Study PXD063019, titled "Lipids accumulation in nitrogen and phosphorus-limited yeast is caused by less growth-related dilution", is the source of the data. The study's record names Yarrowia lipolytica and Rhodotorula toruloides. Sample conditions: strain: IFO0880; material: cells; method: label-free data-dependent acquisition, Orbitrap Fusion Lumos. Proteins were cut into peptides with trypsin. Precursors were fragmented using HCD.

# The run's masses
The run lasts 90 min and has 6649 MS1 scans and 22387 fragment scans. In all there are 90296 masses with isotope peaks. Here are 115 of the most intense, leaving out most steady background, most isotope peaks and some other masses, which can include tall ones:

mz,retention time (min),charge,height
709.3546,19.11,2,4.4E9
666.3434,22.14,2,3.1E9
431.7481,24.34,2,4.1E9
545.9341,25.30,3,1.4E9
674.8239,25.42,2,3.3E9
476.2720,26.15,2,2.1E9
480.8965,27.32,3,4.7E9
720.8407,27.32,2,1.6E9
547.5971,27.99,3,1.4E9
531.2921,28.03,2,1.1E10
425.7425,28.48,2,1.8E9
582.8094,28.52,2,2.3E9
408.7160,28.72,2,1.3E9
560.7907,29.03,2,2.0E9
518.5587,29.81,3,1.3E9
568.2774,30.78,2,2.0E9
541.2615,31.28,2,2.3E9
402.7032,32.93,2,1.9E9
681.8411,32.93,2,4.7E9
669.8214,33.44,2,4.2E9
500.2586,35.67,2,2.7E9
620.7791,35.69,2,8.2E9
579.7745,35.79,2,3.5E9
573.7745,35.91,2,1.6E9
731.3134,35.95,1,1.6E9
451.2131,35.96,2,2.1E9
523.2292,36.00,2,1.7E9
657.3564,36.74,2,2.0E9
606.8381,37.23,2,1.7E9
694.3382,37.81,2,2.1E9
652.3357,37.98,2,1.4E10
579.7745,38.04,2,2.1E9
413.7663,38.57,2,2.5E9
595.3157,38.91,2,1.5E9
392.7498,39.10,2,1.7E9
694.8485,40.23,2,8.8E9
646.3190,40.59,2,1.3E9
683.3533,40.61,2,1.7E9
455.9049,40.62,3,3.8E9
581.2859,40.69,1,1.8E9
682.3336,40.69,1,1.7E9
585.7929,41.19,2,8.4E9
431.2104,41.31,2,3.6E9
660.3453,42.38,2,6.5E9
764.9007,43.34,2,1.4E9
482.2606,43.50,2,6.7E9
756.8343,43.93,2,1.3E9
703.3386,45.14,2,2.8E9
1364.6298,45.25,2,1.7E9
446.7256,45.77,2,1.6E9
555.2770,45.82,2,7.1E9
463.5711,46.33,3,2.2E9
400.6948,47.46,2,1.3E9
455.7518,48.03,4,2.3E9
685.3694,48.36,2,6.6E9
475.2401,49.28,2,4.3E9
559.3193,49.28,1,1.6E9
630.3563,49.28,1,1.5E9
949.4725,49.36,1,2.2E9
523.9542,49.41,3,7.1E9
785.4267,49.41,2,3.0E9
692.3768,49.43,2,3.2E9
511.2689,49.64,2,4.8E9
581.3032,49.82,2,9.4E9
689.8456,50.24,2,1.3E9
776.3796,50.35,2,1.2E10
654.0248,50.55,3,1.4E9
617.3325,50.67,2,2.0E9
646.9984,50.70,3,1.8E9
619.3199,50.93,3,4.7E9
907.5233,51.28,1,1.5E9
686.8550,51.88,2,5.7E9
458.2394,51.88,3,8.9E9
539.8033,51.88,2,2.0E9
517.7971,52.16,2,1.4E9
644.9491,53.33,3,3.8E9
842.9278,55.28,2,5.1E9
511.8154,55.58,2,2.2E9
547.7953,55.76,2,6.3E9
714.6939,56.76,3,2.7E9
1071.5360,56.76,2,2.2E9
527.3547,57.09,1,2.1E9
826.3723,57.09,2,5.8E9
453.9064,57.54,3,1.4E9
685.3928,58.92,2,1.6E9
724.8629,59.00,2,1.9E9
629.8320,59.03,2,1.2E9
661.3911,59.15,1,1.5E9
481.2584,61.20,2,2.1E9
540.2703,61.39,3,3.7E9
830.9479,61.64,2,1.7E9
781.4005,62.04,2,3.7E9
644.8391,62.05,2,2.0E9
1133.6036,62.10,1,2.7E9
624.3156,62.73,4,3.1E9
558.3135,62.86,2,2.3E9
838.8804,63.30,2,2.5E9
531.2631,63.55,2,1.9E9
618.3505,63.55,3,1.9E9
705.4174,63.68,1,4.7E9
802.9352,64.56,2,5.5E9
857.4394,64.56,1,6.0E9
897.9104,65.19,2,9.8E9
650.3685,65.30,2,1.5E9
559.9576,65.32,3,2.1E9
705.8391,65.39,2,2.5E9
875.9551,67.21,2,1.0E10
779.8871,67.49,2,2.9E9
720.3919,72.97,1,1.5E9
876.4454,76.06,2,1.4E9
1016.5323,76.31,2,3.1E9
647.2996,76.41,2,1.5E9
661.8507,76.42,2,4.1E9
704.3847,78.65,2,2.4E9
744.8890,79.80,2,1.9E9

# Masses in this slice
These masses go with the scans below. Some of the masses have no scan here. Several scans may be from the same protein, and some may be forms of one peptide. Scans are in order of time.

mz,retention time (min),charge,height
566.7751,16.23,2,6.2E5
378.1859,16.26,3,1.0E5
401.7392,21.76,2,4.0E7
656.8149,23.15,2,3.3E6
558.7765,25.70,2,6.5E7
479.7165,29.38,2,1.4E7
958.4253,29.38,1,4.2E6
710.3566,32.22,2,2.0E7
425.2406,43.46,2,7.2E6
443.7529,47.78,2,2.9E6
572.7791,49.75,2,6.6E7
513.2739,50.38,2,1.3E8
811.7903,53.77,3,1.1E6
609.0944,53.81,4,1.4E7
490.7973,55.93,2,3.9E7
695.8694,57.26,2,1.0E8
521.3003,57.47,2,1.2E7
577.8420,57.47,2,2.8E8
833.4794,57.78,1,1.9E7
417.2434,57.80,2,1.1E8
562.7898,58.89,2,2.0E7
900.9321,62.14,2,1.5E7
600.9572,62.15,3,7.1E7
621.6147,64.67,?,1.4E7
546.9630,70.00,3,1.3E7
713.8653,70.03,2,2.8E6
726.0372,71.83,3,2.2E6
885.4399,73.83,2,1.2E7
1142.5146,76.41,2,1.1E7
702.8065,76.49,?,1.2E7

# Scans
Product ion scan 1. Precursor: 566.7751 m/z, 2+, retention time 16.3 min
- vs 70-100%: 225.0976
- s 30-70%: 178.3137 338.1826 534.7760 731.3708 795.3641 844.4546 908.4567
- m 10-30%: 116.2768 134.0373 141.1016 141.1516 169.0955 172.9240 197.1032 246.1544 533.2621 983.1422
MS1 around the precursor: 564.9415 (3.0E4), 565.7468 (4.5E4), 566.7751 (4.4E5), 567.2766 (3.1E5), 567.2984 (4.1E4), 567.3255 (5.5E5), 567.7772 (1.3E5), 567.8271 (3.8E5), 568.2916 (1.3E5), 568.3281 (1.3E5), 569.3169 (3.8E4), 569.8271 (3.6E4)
Suggested sequence: SHLSM(+15.99)VSEAR
Estimated probability: 0.90
Competing matches: none
Peak assignments:
197.1032	a2
225.0976	b2
246.1544	y2
338.1826	b3
534.7760	prec-CH4SO++
731.3708	y7-CH4SO
795.3641	y7
844.4546	y8-CH4SO
908.4567	y8

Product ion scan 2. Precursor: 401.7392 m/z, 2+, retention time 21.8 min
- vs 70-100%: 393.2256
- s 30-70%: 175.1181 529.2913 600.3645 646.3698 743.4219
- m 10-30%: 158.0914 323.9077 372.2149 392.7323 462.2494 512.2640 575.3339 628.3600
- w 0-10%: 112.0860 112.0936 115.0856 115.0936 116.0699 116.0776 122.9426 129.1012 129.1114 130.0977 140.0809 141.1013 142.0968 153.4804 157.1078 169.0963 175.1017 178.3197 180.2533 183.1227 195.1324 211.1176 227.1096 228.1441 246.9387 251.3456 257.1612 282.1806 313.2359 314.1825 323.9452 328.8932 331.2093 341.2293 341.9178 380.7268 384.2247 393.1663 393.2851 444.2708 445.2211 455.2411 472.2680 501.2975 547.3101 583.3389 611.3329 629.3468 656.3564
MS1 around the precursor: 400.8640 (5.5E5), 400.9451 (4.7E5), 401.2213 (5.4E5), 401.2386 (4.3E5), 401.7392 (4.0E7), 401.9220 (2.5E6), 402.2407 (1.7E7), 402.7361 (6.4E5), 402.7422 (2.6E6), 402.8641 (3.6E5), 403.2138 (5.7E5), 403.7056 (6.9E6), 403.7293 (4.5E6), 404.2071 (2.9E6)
Suggested sequence: RAIMGVR
Estimated probability: 0.99
Competing matches: none
Peak assignments:
112.0860	imm(R-NH3)
129.1114	a1
157.1078	y1-H2O
158.0914	y1-NH3
175.1181	y1
211.1176	b2-NH3
228.1441	b2
257.1612	y2-NH3
313.2359	a3
314.1825	y3-NH3
331.2093	y3
341.2293	b3
392.7323	prec-H2O++
393.2256	prec-NH3++
445.2211	y4-NH3
455.2411	b4-NH3
462.2494	y4
472.2680	b4
501.2975	a5
512.2640	b5-NH3
529.2913	b5
575.3339	y5
600.3645	a6
611.3329	b6-NH3
628.3600	b6
629.3468	y6-NH3
646.3698	y6

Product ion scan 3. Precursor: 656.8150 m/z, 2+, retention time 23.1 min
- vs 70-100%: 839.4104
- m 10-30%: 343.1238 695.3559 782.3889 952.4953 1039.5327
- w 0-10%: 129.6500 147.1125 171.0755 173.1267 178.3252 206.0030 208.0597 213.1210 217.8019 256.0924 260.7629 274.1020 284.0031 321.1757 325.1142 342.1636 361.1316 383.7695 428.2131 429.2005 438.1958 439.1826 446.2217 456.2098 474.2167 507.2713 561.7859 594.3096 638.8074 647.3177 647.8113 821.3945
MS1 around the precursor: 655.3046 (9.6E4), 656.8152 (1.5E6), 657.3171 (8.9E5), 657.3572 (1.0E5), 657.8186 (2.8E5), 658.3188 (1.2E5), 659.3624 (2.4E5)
Suggested sequence: GDTSLGSTSSVSSK
Estimated probability: 0.99
Competing matches: none
Peak assignments:
147.1125	y1
256.0924	b3-H2O
274.1020	b3
321.1757	y3
343.1238	b4-H2O
361.1316	b4
446.2217	a5
456.2098	b5-H2O
474.2167	b5
507.2713	y5
561.7859	y12-H2O++
594.3096	y6
647.8113	prec-H2O++
695.3559	y7
782.3889	y8
821.3945	y9-H2O
839.4104	y9
952.4953	y10
1039.5327	y11

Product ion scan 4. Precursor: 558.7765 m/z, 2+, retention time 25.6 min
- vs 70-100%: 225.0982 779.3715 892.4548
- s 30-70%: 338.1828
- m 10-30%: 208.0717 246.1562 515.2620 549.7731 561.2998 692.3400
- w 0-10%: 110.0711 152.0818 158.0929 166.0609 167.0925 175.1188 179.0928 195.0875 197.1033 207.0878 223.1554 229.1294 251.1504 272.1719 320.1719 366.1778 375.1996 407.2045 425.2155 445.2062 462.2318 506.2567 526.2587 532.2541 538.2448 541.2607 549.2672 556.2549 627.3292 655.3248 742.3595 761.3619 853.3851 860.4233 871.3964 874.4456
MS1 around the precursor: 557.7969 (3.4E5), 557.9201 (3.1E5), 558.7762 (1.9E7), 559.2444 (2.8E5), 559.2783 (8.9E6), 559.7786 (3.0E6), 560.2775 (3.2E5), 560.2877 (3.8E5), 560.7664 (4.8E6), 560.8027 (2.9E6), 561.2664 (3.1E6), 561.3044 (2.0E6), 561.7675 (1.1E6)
Relative to scan 1, the neutral mass is about 16.00 Da lighter. Shared peaks include scan 1's b2, b3 and y2. Shifted by that mass: scan 1's y7 to 779.3715, y8 to 892.4548.
Suggested sequence: SHLSMVSEAR
Estimated probability: 0.99
Competing matches: none
Peak assignments:
110.0711	imm(H)
158.0929	y1-NH3
175.1188	y1
197.1033	a2
207.0878	b2-H2O
223.1554	internal-HL-CO
225.0982	b2
229.1294	y2-NH3
246.1562	y2
251.1504	internal-HL
320.1719	b3-H2O
338.1828	b3
375.1996	y3
407.2045	b4-H2O
425.2155	b4
445.2062	y4-NH3
462.2318	y4
506.2567	y9-H2O++
515.2620	y9++
538.2448	b5-H2O
549.7731	prec-H2O++
556.2549	b5
561.2998	y5
627.3292	a6
655.3248	b6
692.3400	y6
742.3595	b7
761.3619	y7-H2O
779.3715	y7
853.3851	b8-H2O
871.3964	b8
874.4456	y8-H2O
892.4548	y8

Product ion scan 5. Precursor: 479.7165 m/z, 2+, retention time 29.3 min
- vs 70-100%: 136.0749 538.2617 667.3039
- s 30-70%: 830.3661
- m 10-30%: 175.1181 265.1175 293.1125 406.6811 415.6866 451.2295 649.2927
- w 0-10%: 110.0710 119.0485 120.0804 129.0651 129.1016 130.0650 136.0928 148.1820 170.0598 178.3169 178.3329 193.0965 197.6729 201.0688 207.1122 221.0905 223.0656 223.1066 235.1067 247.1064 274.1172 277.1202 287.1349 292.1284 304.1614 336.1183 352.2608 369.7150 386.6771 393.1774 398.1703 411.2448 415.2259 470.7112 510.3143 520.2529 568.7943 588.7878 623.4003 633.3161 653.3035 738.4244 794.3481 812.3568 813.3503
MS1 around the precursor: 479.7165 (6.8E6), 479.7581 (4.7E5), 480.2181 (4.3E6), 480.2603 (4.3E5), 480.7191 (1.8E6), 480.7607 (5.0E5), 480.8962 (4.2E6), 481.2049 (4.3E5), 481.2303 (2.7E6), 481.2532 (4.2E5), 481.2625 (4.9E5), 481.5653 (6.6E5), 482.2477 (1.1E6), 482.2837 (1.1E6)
Suggested sequence: GAYESFER
Estimated probability: 0.99
Competing matches: none
Peak assignments:
120.0804	imm(F)
129.0651	b2
136.0749	imm(Y)
175.1181	y1
207.1122	internal-AY-CO
235.1067	internal-AY
265.1175	internal-YE-CO
274.1172	b3-H2O
277.1202	internal-FE
287.1349	y2-NH3
292.1284	b3
293.1125	internal-YE
304.1614	y2
406.6811	y6-H2O++
415.6866	y6++
451.2295	y3
470.7112	prec-H2O++
520.2529	y4-H2O
538.2617	y4
649.2927	y5-H2O
667.3039	y5
812.3568	y6-H2O
830.3661	y6

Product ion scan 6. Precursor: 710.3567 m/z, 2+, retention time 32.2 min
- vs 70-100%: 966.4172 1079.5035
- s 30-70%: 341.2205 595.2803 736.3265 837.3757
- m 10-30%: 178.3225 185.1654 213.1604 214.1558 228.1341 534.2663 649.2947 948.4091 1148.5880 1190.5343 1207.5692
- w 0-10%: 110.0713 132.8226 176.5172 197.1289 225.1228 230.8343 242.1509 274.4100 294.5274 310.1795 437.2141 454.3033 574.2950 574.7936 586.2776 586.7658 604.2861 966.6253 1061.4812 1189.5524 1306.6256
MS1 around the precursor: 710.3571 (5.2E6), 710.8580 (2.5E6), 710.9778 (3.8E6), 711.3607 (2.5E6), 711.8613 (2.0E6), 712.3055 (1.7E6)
Suggested sequence: IVQIETSN(+0.98)GNTSR
Estimated probability: 0.99
Competing matches: none
Peak assignments:
185.1654	a2
213.1604	b2
214.1558	internal-QI-CO
228.1341	internal-VQ
242.1509	internal-QI
341.2205	b3
454.3033	b4
534.2663	y5
595.2803	y11-H2O++
604.2861	y11++
649.2947	y6
736.3265	y7
837.3757	y8
948.4091	y9-H2O
966.4172	y9
1079.5035	y10
1189.5524	y11-H2O
1190.5343	y11-NH3
1207.5692	y11
1306.6256	y12

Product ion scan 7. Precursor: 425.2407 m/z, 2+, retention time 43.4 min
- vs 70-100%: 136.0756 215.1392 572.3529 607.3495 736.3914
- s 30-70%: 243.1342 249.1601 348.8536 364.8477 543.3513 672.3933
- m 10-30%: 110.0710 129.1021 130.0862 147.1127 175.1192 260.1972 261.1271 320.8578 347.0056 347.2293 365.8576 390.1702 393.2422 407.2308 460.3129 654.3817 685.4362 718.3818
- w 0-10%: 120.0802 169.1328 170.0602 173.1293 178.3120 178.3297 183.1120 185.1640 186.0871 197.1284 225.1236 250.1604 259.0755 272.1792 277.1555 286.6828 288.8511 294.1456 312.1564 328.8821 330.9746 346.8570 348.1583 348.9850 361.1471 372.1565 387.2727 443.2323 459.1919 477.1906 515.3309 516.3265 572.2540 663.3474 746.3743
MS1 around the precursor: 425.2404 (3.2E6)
Suggested sequence: LEM(+15.99)LSLK
Estimated probability: 0.99
Competing matches: none
Peak assignments:
129.1021	y1-H2O
130.0862	y1-NH3
147.1127	y1
215.1392	a2
225.1236	b2-H2O
243.1342	b2
260.1972	y2
347.2293	y3
348.1583	internal-M(+15.99)LS
372.1565	b3-H2O
390.1702	b3
393.2422	prec-CH4SO++
460.3129	y4
543.3513	y5-CH4SO
607.3495	y5
672.3933	y6-CH4SO
718.3818	y6-H2O
736.3914	y6

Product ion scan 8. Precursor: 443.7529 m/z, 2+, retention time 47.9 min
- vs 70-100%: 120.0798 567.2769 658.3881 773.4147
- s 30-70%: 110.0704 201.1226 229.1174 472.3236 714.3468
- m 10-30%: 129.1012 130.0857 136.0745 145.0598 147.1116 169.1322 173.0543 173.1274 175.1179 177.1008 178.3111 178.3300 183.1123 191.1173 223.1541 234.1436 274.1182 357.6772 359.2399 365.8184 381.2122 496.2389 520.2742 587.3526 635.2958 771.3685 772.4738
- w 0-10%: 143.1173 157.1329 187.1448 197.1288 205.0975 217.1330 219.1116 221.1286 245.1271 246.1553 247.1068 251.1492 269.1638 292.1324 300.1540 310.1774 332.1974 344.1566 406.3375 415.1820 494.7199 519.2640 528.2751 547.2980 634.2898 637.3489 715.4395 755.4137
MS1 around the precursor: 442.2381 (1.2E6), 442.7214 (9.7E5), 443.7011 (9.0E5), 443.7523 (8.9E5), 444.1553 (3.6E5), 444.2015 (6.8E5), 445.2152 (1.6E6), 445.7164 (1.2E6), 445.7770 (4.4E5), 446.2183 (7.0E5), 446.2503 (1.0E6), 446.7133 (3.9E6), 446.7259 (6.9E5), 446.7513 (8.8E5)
Suggested sequence: LDADLIAR
Estimated probability: 0.99
Competing matches: none
Peak assignments:
175.1179	y1
201.1226	a2
229.1174	b2
246.1553	y2
300.1540	b3
359.2399	y3
415.1820	b4
472.3236	y4
528.2751	b5
587.3526	y5
658.3881	y6
755.4137	y7-H2O
773.4147	y7

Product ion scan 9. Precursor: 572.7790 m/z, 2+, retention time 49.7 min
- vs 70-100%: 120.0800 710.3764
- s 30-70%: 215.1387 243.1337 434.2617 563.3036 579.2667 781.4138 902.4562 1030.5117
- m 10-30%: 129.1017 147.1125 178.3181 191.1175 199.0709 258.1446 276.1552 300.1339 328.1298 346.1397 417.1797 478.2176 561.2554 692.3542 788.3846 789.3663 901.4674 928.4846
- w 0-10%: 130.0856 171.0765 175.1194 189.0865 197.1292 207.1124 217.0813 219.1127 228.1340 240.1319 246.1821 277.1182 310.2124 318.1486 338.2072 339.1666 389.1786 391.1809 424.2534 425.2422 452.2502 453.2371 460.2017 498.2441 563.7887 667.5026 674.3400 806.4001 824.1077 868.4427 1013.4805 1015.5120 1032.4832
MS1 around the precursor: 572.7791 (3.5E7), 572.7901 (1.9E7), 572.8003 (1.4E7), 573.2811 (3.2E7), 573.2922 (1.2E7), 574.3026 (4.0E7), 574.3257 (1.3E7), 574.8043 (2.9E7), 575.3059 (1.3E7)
Suggested sequence: ESFAFESTVK
Estimated probability: 0.99
Competing matches: none
Peak assignments:
120.0800	imm(F)
129.1017	y1-H2O
130.0856	y1-NH3
147.1125	y1
189.0865	a2
191.1175	internal-FA-CO
199.0709	b2-H2O
217.0813	b2
219.1127	internal-FA
246.1821	y2
277.1182	internal-FE
346.1397	b3-H2O
417.1797	b4-H2O
434.2617	y4
563.3036	y5
692.3542	y6-H2O
710.3764	y6
781.4138	y7
928.4846	y8
1015.5120	y9

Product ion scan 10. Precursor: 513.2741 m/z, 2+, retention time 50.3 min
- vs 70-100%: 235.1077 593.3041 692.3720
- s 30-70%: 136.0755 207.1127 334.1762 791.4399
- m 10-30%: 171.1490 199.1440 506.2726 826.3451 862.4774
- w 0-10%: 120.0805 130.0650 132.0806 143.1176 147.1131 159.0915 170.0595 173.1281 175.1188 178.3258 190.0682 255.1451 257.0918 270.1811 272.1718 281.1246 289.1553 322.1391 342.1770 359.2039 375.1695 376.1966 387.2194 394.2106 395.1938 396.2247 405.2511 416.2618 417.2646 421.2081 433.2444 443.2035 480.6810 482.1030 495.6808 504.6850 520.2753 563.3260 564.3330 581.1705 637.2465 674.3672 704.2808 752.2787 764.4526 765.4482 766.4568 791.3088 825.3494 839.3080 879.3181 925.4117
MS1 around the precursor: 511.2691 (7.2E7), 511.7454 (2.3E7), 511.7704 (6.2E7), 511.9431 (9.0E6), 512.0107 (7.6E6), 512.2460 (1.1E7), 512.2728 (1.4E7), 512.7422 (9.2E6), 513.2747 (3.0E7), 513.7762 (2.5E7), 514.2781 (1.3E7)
Suggested sequence: YAVVSFSPR
Estimated probability: 0.99
Competing matches: none
Peak assignments:
120.0805	imm(F)
136.0755	imm(Y)
171.1490	internal-VV-CO
175.1188	y1
199.1440	internal-VV
207.1127	a2
235.1077	b2
255.1451	y2-NH3
270.1811	internal-AVV
272.1718	y2
322.1391	internal-SFS
334.1762	b3
342.1770	y3-NH3
359.2039	y3
387.2194	y7-H2O++
396.2247	y7++
405.2511	a4
421.2081	internal-VSFS
433.2444	b4
506.2726	y4
520.2753	b5
593.3041	y5
674.3672	y6-H2O
692.3720	y6
791.4399	y7
862.4774	y8

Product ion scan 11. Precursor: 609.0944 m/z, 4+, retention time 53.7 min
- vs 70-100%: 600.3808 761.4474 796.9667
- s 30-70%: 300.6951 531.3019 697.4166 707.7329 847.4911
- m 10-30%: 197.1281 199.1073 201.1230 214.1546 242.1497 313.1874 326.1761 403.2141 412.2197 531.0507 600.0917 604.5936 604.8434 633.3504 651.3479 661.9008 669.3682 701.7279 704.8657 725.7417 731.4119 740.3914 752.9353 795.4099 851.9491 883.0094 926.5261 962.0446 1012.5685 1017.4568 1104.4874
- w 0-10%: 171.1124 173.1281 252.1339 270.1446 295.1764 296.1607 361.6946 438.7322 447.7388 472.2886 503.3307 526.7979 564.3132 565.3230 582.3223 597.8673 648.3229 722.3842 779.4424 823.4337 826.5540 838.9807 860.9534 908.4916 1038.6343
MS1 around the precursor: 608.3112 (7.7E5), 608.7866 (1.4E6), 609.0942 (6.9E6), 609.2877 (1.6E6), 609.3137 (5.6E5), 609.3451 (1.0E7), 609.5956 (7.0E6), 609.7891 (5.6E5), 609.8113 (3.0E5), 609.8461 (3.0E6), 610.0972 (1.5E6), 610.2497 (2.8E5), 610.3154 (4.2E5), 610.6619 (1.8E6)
Suggested sequence: QLAPTASATAQAQRPDLLPSLRK
Estimated probability: 0.99
Competing matches: none
Peak assignments:
171.1124	internal-PT-CO
173.1281	internal-SL-CO
199.1073	internal-PT
201.1230	internal-SL
214.1546	a2
242.1497	b2
252.1339	internal-APT-H2O
270.1446	internal-APT
295.1764	b3-H2O
296.1607	b3-NH3
300.6951	y5++
313.1874	b3
503.3307	y4
531.0507	y20++++
531.3019	y20++++ iso1
564.3132	b6-H2O
582.3223	b6
597.8673	y10++
600.3808	y5
604.5936	prec-H2O++++
604.8434	prec-NH3++++
651.3479	b7-H2O
661.9008	y11++
697.4166	y12++
707.7329	y20+++
722.3842	b8-H2O
731.4119	y21+++
740.3914	b8
752.9353	y13-NH3++
761.4474	y13++
795.4099	b16-H2O++
796.9667	y14++
823.4337	b9-H2O
826.5540	y7
838.9807	y15-NH3++
847.4911	y15++
851.9491	b17-H2O++
860.9534	b17++
883.0094	y16++
908.4916	b18-H2O++
926.5261	y17++
962.0446	y18++
1012.5685	y19++
1038.6343	y9

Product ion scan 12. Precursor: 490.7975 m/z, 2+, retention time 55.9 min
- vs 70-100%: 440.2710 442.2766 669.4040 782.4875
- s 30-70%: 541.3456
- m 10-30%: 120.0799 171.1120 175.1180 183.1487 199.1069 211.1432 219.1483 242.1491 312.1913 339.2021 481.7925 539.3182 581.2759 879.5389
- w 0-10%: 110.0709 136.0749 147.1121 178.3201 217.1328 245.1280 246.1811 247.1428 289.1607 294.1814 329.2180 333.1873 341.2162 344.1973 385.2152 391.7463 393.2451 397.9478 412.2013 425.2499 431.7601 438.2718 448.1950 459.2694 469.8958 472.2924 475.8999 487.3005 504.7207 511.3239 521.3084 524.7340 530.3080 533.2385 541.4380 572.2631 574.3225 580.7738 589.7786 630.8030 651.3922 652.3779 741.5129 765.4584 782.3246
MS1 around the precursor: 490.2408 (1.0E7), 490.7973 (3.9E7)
Suggested sequence: TPLQVPGLR
Estimated probability: 0.99
Competing matches: none
Peak assignments:
171.1120	a2
175.1180	y1
183.1487	internal-PL-CO
199.1069	b2
211.1432	internal-PL
242.1491	internal-LQ
294.1814	b3-H2O
312.1913	b3
339.2021	internal-PLQ
341.2162	internal-LQV
391.7463	y7++
425.2499	y4-NH3
431.7601	y8-NH3++
438.2718	internal-PLQV
440.2710	y8++
442.2766	y4
481.7925	prec-H2O++
511.3239	a5
521.3084	b5-H2O
539.3182	b5
541.3456	y5
652.3779	y6-NH3
669.4040	y6
765.4584	y7-NH3
782.4875	y7
879.5389	y8

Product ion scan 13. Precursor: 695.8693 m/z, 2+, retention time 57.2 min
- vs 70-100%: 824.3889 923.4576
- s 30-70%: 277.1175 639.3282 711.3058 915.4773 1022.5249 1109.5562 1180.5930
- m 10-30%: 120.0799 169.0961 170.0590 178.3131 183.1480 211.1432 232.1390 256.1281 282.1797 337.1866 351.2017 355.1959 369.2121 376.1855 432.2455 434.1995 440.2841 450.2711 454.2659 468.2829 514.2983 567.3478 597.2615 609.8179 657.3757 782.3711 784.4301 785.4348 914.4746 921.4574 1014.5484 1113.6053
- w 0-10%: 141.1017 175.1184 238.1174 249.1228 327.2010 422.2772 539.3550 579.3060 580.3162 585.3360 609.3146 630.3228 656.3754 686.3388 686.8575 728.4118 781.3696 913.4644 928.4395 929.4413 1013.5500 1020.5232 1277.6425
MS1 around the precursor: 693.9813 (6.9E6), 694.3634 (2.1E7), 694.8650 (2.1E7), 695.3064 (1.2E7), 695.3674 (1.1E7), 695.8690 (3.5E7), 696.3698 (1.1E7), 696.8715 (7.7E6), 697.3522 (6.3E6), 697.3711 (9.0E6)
Suggested sequence: LPASVVLNYSDGR
Estimated probability: 0.99
Competing matches: none
Peak assignments:
141.1017	internal-PA-CO
169.0961	internal-PA
175.1184	y1
183.1480	a2
211.1432	b2
232.1390	y2
238.1174	internal-PAS-H2O
256.1281	internal-PAS
282.1797	b3
327.2010	internal-VLN
351.2017	b4-H2O
355.1959	internal-PASV
369.2121	b4
434.1995	y4
440.2841	a5
450.2711	b5-H2O
454.2659	internal-PASVV
468.2829	b5
539.3550	a6
567.3478	b6
597.2615	y5
630.3228	y12-H2O++
639.3282	y12++
686.8575	prec-H2O++
711.3058	y6
824.3889	y7
923.4576	y8
1022.5249	y9
1109.5562	y10
1180.5930	y11
1277.6425	y12
Probable second peptide in the scan: FEVVEGAAAPLER, charge 2, m/z 694.36; its peaks: b2 277.1175, b3 376.1855, y4 514.2983, y5 585.3360, y6 656.3754, y8 784.4301

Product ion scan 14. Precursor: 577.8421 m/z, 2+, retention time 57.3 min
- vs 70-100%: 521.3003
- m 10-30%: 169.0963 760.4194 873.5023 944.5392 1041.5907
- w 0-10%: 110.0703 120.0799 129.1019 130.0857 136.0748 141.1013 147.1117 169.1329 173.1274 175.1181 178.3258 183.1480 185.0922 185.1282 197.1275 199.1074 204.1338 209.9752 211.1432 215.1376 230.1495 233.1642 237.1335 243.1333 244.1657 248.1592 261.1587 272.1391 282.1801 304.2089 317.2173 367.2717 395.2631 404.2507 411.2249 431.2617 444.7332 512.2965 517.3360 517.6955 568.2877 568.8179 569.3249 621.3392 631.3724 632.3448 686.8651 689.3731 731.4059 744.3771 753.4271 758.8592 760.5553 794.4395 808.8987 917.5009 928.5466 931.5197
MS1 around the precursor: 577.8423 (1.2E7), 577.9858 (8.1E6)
Suggested sequence: IPAIENLGVTK
Estimated probability: 0.99
Competing matches: none
Peak assignments:
129.1019	y1-H2O
130.0857	y1-NH3
141.1013	internal-PA-CO
147.1117	y1
169.0963	internal-PA
183.1480	a2
185.1282	internal-AI
211.1432	b2
215.1376	internal-IE-CO
230.1495	y2-H2O
243.1333	internal-IE
248.1592	y2
282.1801	b3
367.2717	a4
395.2631	b4
404.2507	y4
411.2249	internal-PAIE
512.2965	y10-H2O++
517.3360	y5
521.3003	y10++
569.3249	prec-NH3++
631.3724	y6
760.4194	y7
873.5023	y8
944.5392	y9
1041.5907	y10

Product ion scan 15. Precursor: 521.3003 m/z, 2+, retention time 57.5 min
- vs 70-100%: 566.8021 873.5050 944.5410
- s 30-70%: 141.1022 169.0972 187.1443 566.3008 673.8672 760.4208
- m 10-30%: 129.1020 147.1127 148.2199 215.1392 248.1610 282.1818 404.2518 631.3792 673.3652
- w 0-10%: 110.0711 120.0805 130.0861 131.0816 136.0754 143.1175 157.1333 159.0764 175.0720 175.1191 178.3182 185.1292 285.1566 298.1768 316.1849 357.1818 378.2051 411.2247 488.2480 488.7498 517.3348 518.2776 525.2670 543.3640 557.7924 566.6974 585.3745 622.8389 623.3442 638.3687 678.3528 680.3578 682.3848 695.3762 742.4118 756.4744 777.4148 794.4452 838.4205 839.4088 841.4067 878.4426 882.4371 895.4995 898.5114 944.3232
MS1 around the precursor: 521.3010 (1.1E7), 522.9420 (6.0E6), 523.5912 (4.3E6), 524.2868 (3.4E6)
Compared with scan 14, the neutral mass is about 113.08 Da lighter. The two peak together, so the shorter may have broken off the longer in the ion source. Shared peaks include scan 14's y1, y2, y4, y5, y6, y7, y8 and y9. Moved by the same mass: scan 14's b3 to 169.0972 (b2 here), b4 to 282.1818 (b3 here).
Suggested sequence: PAIENLGVTK
Estimated probability: 0.99
Competing matches: none
Peak assignments:
129.1020	y1-H2O
130.0861	y1-NH3
141.1022	a2
147.1127	y1
157.1333	internal-AI-CO
169.0972	b2
185.1292	internal-AI
248.1610	y2
282.1818	b3
285.1566	internal-NLG
404.2518	y4
411.2247	b4
517.3348	y5
525.2670	b5
631.3792	y6
678.3528	b7-NH3
695.3762	b7
742.4118	y7-H2O
760.4208	y7
777.4148	b8-NH3
794.4452	b8
873.5050	y8
895.4995	b9
944.5410	y9

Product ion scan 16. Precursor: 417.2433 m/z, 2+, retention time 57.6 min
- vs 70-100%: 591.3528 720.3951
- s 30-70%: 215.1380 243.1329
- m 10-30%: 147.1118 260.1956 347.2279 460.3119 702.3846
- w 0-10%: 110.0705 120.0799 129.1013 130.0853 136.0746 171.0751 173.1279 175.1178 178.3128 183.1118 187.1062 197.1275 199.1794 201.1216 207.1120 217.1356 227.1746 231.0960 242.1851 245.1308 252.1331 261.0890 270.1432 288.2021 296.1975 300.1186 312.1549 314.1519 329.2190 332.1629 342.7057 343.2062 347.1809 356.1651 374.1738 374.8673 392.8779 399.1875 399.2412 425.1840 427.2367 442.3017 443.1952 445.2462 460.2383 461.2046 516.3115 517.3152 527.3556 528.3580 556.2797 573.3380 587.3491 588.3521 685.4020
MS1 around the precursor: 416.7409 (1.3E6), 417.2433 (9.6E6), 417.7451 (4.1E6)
Against scan 7, the neutral mass is about 15.99 Da lighter. Shared peaks include that scan's b2, y1, y2, y3 and y4. Moved by the same mass: scan 7's b3 to 374.1738, y5 to 591.3528, y6 to 720.3951.
Suggested sequence: LEMLSLK
Estimated probability: 0.99
Competing matches: none
Peak assignments:
129.1013	y1-H2O
130.0853	y1-NH3
147.1118	y1
173.1279	internal-LS-CO
183.1118	internal-LS-H2O
201.1216	internal-LS
215.1380	a2
217.1356	internal-ML-CO
242.1851	y2-H2O
243.1329	b2
245.1308	internal-ML
260.1956	y2
261.0890	internal-EM
314.1519	internal-MLS-H2O
329.2190	y3-H2O
332.1629	internal-MLS
347.2279	y3
356.1651	b3-H2O
374.1738	b3
442.3017	y4-H2O
445.2462	internal-MLSL
460.3119	y4
461.2046	internal-EMLS
556.2797	b5-H2O
573.3380	y5-H2O
591.3528	y5
702.3846	y6-H2O
720.3951	y6

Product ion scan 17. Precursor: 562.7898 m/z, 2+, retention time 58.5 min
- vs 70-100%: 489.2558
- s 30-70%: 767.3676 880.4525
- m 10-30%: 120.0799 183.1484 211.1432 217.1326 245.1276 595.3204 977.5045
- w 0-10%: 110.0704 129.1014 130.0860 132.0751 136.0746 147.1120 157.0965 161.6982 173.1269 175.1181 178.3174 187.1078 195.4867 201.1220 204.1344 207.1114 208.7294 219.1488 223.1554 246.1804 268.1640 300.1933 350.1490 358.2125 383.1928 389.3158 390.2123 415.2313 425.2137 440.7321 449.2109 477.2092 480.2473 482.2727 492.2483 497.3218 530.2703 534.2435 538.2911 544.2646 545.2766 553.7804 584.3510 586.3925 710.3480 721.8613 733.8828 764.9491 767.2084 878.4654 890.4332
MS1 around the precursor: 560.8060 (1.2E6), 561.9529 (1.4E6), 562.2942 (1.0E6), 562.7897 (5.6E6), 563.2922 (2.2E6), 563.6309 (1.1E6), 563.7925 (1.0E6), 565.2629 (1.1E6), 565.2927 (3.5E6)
Suggested sequence: FPLGDGISYR
Estimated probability: 0.99
Competing matches: none
Peak assignments:
120.0799	imm(F)
136.0746	imm(Y)
173.1269	internal-IS-CO
175.1181	y1
183.1484	internal-PL-CO
201.1220	internal-IS
211.1432	internal-PL
217.1326	a2
245.1276	b2
268.1640	internal-PLG
358.2125	b3
383.1928	internal-PLGD
415.2313	b4
425.2137	y3
440.7321	y8++
480.2473	y9-H2O++
489.2558	y9++
538.2911	y4
553.7804	prec-H2O++
595.3204	y5
710.3480	y6
767.3676	y7
880.4525	y8
977.5045	y9

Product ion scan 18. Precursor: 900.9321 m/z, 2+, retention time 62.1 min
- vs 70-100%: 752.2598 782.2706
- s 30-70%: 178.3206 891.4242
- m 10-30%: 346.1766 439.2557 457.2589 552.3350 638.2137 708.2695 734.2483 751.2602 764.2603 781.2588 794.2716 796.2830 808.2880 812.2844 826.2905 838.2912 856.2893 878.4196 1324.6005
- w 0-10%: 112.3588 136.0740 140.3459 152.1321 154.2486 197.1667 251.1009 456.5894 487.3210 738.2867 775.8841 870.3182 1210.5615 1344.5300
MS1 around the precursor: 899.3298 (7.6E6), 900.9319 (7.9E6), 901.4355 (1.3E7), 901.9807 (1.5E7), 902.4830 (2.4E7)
Suggested sequence: YSLLNC(+125.05)DDHQGVLAK
Estimated probability: 0.90
Competing matches: none
Peak assignments:
136.0740	imm(Y)
251.1009	b2
346.1766	b3-H2O
487.3210	y5
775.8841	y13++
1210.5615	y10
1324.6005	y11

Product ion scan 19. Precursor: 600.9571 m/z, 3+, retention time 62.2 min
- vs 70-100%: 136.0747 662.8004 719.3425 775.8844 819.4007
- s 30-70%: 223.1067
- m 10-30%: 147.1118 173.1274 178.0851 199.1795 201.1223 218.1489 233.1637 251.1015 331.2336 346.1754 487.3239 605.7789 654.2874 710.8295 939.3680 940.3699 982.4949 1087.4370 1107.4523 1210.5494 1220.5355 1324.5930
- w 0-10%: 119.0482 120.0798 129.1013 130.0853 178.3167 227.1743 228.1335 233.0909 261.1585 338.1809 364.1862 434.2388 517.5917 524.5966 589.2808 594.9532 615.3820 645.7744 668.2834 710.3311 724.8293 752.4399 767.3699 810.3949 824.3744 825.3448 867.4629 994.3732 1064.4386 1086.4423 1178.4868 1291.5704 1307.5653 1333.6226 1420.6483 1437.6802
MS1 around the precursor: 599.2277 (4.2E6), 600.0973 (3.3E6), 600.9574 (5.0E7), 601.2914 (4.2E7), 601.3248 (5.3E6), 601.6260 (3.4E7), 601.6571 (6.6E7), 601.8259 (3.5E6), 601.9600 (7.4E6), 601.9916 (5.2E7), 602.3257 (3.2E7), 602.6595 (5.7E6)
Same neutral mass as scan 18, in a different charge state and at about the same time. Recurring here: scan 18's b2, y5, y10, y11 and y13++.
Suggested sequence: YSLLNC(+125.05)DDHQGVLAK
Estimated probability: 0.99
Competing matches: none
Peak assignments:
129.1013	y1-H2O
130.0853	y1-NH3
136.0747	imm(Y)
147.1118	y1
199.1795	internal-LL-CO
201.1223	y2-NH3
218.1489	y2
223.1067	a2
227.1743	internal-LL
228.1335	internal-LN
233.0909	b2-H2O
251.1015	b2
331.2336	y3
346.1754	b3-H2O
364.1862	b3
434.2388	y8++
487.3239	y5
517.5917	y13+++
594.9532	prec-H2O+++
605.7789	y10++
615.3820	y6
654.2874	y11-NH3++
662.8004	y11++
710.3311	y12-H2O++
710.8295	y12-NH3++
719.3425	y12++
752.4399	y7
767.3699	y13-NH3++
775.8844	y13++
810.3949	y14-H2O++
819.4007	y14++
867.4629	y8
982.4949	y9
1210.5494	y10
1307.5653	y11-NH3
1324.5930	y11
1420.6483	y12-NH3
1437.6802	y12

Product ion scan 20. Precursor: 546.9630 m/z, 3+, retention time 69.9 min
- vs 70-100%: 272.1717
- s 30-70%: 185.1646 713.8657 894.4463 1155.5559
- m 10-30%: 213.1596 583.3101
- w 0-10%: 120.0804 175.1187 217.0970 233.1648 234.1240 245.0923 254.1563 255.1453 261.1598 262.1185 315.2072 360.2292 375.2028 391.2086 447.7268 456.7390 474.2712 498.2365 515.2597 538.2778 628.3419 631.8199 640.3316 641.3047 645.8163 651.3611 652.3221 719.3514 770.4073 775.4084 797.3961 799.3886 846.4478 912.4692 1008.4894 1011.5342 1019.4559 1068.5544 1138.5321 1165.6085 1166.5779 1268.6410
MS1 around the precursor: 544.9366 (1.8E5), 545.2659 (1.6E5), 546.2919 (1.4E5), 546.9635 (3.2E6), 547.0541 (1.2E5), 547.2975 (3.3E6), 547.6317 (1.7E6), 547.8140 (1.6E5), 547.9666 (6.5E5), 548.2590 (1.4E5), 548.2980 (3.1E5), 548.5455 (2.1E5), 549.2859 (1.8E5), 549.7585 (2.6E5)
Suggested sequence: VLFNPGVHFLQDPR
Estimated probability: 0.99
Competing matches: none
Peak assignments:
120.0804	imm(F)
175.1187	y1
185.1646	a2
213.1596	b2
233.1648	internal-LF-CO
234.1240	internal-FN-CO
255.1453	y2-NH3
261.1598	internal-LF
262.1185	internal-FN
272.1717	y2
360.2292	b3
375.2028	internal-LFN
391.2086	internal-PGVH
456.7390	y7++
474.2712	b4
498.2365	y4-NH3
515.2597	y4
538.2778	internal-PGVHF
583.3101	y10++
628.3419	b6
631.8199	y11-NH3++
640.3316	y11++
651.3611	internal-PGVHFL
713.8657	y12++
770.4073	y13++
775.4084	y6
912.4692	y7
1011.5342	b9
1068.5544	y9
1165.6085	y10

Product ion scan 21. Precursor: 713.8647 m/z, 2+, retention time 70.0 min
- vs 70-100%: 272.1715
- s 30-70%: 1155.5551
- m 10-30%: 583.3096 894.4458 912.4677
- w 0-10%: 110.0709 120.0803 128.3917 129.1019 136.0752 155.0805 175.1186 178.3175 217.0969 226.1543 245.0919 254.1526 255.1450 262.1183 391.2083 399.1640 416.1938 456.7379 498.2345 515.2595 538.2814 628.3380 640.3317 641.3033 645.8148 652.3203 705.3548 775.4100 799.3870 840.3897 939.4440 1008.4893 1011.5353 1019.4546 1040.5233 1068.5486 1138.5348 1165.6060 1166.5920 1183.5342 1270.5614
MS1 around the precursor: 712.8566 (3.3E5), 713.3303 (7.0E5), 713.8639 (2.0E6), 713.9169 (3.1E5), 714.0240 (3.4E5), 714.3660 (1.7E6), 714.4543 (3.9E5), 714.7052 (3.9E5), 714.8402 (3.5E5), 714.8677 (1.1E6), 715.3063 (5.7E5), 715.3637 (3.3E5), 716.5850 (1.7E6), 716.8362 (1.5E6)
Relative to scan 20, this peptide measures about 212.15 Da lighter. The peaks in common include scan 20's y1, y2, y6, y9, y10, y10++ and y11++. Moved by the same mass: that scan's b4 to 262.1183 (b2 here), b6 to 416.1938 (b4 here), b9 to 799.3870 (b7 here).
Suggested sequence: FNPGVHFLQDPR
Estimated probability: 0.99
Competing matches: none
Peak assignments:
110.0709	imm(H)
120.0803	imm(F)
155.0805	internal-PG
175.1186	y1
245.0919	b2-NH3
255.1450	y2-NH3
262.1183	b2
272.1715	y2
391.2083	internal-PGVH
399.1640	b4-NH3
416.1938	b4
456.7379	b8++
498.2345	b5-NH3
515.2595	b5
583.3096	y10++
628.3380	y5
640.3317	y11++
652.3203	b6
705.3548	prec-NH3++
775.4100	y6
799.3870	b7
894.4458	b8-H2O
912.4677	b8
1011.5353	y8
1040.5233	b9
1068.5486	y9
1138.5348	b10-NH3
1155.5551	b10
1165.6060	y10

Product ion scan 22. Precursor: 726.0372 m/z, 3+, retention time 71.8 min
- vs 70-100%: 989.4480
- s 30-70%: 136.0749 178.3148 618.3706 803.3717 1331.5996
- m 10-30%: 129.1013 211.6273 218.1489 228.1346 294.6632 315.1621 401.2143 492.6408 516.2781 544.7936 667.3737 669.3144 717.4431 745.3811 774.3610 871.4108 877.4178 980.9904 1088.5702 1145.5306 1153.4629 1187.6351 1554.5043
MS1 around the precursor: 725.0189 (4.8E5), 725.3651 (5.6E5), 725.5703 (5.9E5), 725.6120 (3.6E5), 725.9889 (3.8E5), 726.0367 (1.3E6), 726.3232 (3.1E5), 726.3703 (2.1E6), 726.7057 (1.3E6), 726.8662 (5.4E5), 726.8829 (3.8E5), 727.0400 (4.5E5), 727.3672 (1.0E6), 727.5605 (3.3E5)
Suggested sequence: RAPPPVVQGEGVWC(+125.05)ALESR
Estimated probability: 0.90
Competing matches: none
Peak assignments:
211.6273	b4++
228.1346	internal-VQ
516.2781	b10++
544.7936	b11++
618.3706	b6
717.4431	b7
803.3717	y6
989.4480	y7
1088.5702	b11
1145.5306	y9
1187.6351	b12
1331.5996	y11

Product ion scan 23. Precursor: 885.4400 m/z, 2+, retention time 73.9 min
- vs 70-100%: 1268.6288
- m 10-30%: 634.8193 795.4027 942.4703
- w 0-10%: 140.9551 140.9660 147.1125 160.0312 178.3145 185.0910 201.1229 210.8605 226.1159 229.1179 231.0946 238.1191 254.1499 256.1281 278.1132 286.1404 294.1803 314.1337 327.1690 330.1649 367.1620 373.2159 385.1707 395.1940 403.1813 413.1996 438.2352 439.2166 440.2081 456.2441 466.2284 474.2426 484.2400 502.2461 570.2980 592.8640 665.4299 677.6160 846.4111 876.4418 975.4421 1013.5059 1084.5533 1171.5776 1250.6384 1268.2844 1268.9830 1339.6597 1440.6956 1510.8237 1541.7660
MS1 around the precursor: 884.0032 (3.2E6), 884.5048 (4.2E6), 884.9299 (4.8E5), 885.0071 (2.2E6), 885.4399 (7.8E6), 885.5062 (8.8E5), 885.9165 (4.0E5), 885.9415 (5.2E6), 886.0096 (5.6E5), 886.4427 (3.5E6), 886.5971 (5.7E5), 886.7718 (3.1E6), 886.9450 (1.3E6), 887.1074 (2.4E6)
Suggested sequence: VETTAPSAAFPQFEFK
Estimated probability: 0.99
Competing matches: none
Peak assignments:
147.1125	y1
185.0910	internal-PS
201.1229	a2
226.1159	internal-PQ
229.1179	b2
238.1191	internal-APS-H2O
256.1281	internal-APS
294.1803	y2
330.1649	b3
403.1813	internal-ETTA
413.1996	b4-H2O
484.2400	b5-H2O
502.2461	b5
634.8193	y11++
795.4027	y6
876.4418	prec-H2O++
942.4703	y7
1013.5059	y8
1084.5533	y9
1171.5776	y10
1268.6288	y11
1339.6597	y12
1541.7660	y14

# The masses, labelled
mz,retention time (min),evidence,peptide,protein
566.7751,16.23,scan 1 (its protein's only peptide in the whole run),SHLSM(+15.99)VSEAR,BRO domain-containing protein 1 (A0A0K3CJJ8) (rests on one peptide)
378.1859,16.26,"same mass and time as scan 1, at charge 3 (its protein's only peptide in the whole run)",SHLSM(+15.99)VSEAR,BRO domain-containing protein 1 (A0A0K3CJJ8) (rests on one peptide)
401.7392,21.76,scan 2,RAIMGVR,RHTO0S18e00298g1_1 (A0A061BES9)
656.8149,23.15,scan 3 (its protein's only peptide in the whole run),GDTSLGSTSSVSSK,Iron permease FTR1 family-domain containing protein (A0A2T0A4Z5) (rests on one peptide)
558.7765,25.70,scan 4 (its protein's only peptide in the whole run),SHLSMVSEAR,BRO domain-containing protein 1 (A0A0K3CJJ8) (rests on one peptide)
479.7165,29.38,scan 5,GAYESFER,Mitochondrial protein Pet127-domain containing protein (A0A0K3CIE5)
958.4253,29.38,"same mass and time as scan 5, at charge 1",GAYESFER,Mitochondrial protein Pet127-domain containing protein (A0A0K3CIE5)
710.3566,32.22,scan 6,IVQIETSN(+0.98)GNTSR,Mitochondrial protein Pet127-domain containing protein (A0A0K3CIE5)
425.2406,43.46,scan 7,LEM(+15.99)LSLK,U2 small nuclear ribonucleoprotein A' (A0A0K3C715)
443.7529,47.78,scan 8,LDADLIAR,U2 small nuclear ribonucleoprotein A' (A0A0K3C715)
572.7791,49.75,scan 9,ESFAFESTVK,Sugar phosphate phosphatase (A0A2S9ZZ22)
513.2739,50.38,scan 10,YAVVSFSPR,Sugar phosphate phosphatase (A0A2S9ZZ22)
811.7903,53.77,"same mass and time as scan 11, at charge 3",QLAPTASATAQAQRPDLLPSLRK,RHTO0S18e00298g1_1 (A0A061BES9)
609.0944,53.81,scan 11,QLAPTASATAQAQRPDLLPSLRK,RHTO0S18e00298g1_1 (A0A061BES9)
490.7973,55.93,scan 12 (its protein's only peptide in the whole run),TPLQVPGLR,Mediator of RNA polymerase II transcription subunit 17 (A0A0K3CJ87) (rests on one peptide)
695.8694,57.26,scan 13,LPASVVLNYSDGR,Mitochondrial protein Pet127-domain containing protein (A0A0K3CIE5)
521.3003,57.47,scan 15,PAIENLGVTK,U2 small nuclear ribonucleoprotein A' (A0A0K3C715)
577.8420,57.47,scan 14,IPAIENLGVTK,U2 small nuclear ribonucleoprotein A' (A0A0K3C715)
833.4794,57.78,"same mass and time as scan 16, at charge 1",LEMLSLK,U2 small nuclear ribonucleoprotein A' (A0A0K3C715)
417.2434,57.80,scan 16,LEMLSLK,U2 small nuclear ribonucleoprotein A' (A0A0K3C715)
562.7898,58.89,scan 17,FPLGDGISYR,Mitochondrial protein Pet127-domain containing protein (A0A0K3CIE5)
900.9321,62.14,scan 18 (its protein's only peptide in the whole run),YSLLNC(+125.05)DDHQGVLAK,RHTO0S08e00540g1_1 (A0A061B1K1) (rests on one peptide)
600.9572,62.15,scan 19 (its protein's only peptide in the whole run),YSLLNC(+125.05)DDHQGVLAK,RHTO0S08e00540g1_1 (A0A061B1K1) (rests on one peptide)
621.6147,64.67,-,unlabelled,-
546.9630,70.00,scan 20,VLFNPGVHFLQDPR,Mitochondrial protein Pet127-domain containing protein (A0A0K3CIE5)
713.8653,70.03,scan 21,FNPGVHFLQDPR,Mitochondrial protein Pet127-domain containing protein (A0A0K3CIE5)
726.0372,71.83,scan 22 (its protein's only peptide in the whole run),RAPPPVVQGEGVWC(+125.05)ALESR,Mitochondrial carrier domain-containing protein (A0A0K3CNC5) (rests on one peptide)
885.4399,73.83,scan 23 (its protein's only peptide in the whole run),VETTAPSAAFPQFEFK,xanthine dehydrogenase (A0A0K3CJ49) (rests on one peptide)
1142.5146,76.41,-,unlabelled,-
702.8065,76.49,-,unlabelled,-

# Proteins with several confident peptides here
- Scans 2 and 11: 2 peptides of RHTO0S18e00298g1_1 (RHTO0S_18e00298g, A0A061BES9). These scans cover residues 272-294 and 304-310 of its 366 residues.
- Scans 5, 6, 13, 17, 20 and 21: 6 peptides of Mitochondrial protein Pet127-domain containing protein (FGENESH: predicted gene_5.397, A0A0K3CIE5). These scans cover residues 309-321, 461-474, 568-580, 693-700 and 958-967 of its 1017 residues.
- Scans 7, 8, 14, 15 and 16: 4 peptides of U2 small nuclear ribonucleoprotein A' (FGENESH: predicted gene_1.116, A0A0K3C715). These scans cover residues 4-11, 31-41 and 118-124 of its 275 residues.
- Scans 9 and 10: 2 peptides of Sugar phosphate phosphatase (AAT19DRAFT_10513, A0A2S9ZZ22). These scans cover residues 17-26 and 453-461 of its 463 residues.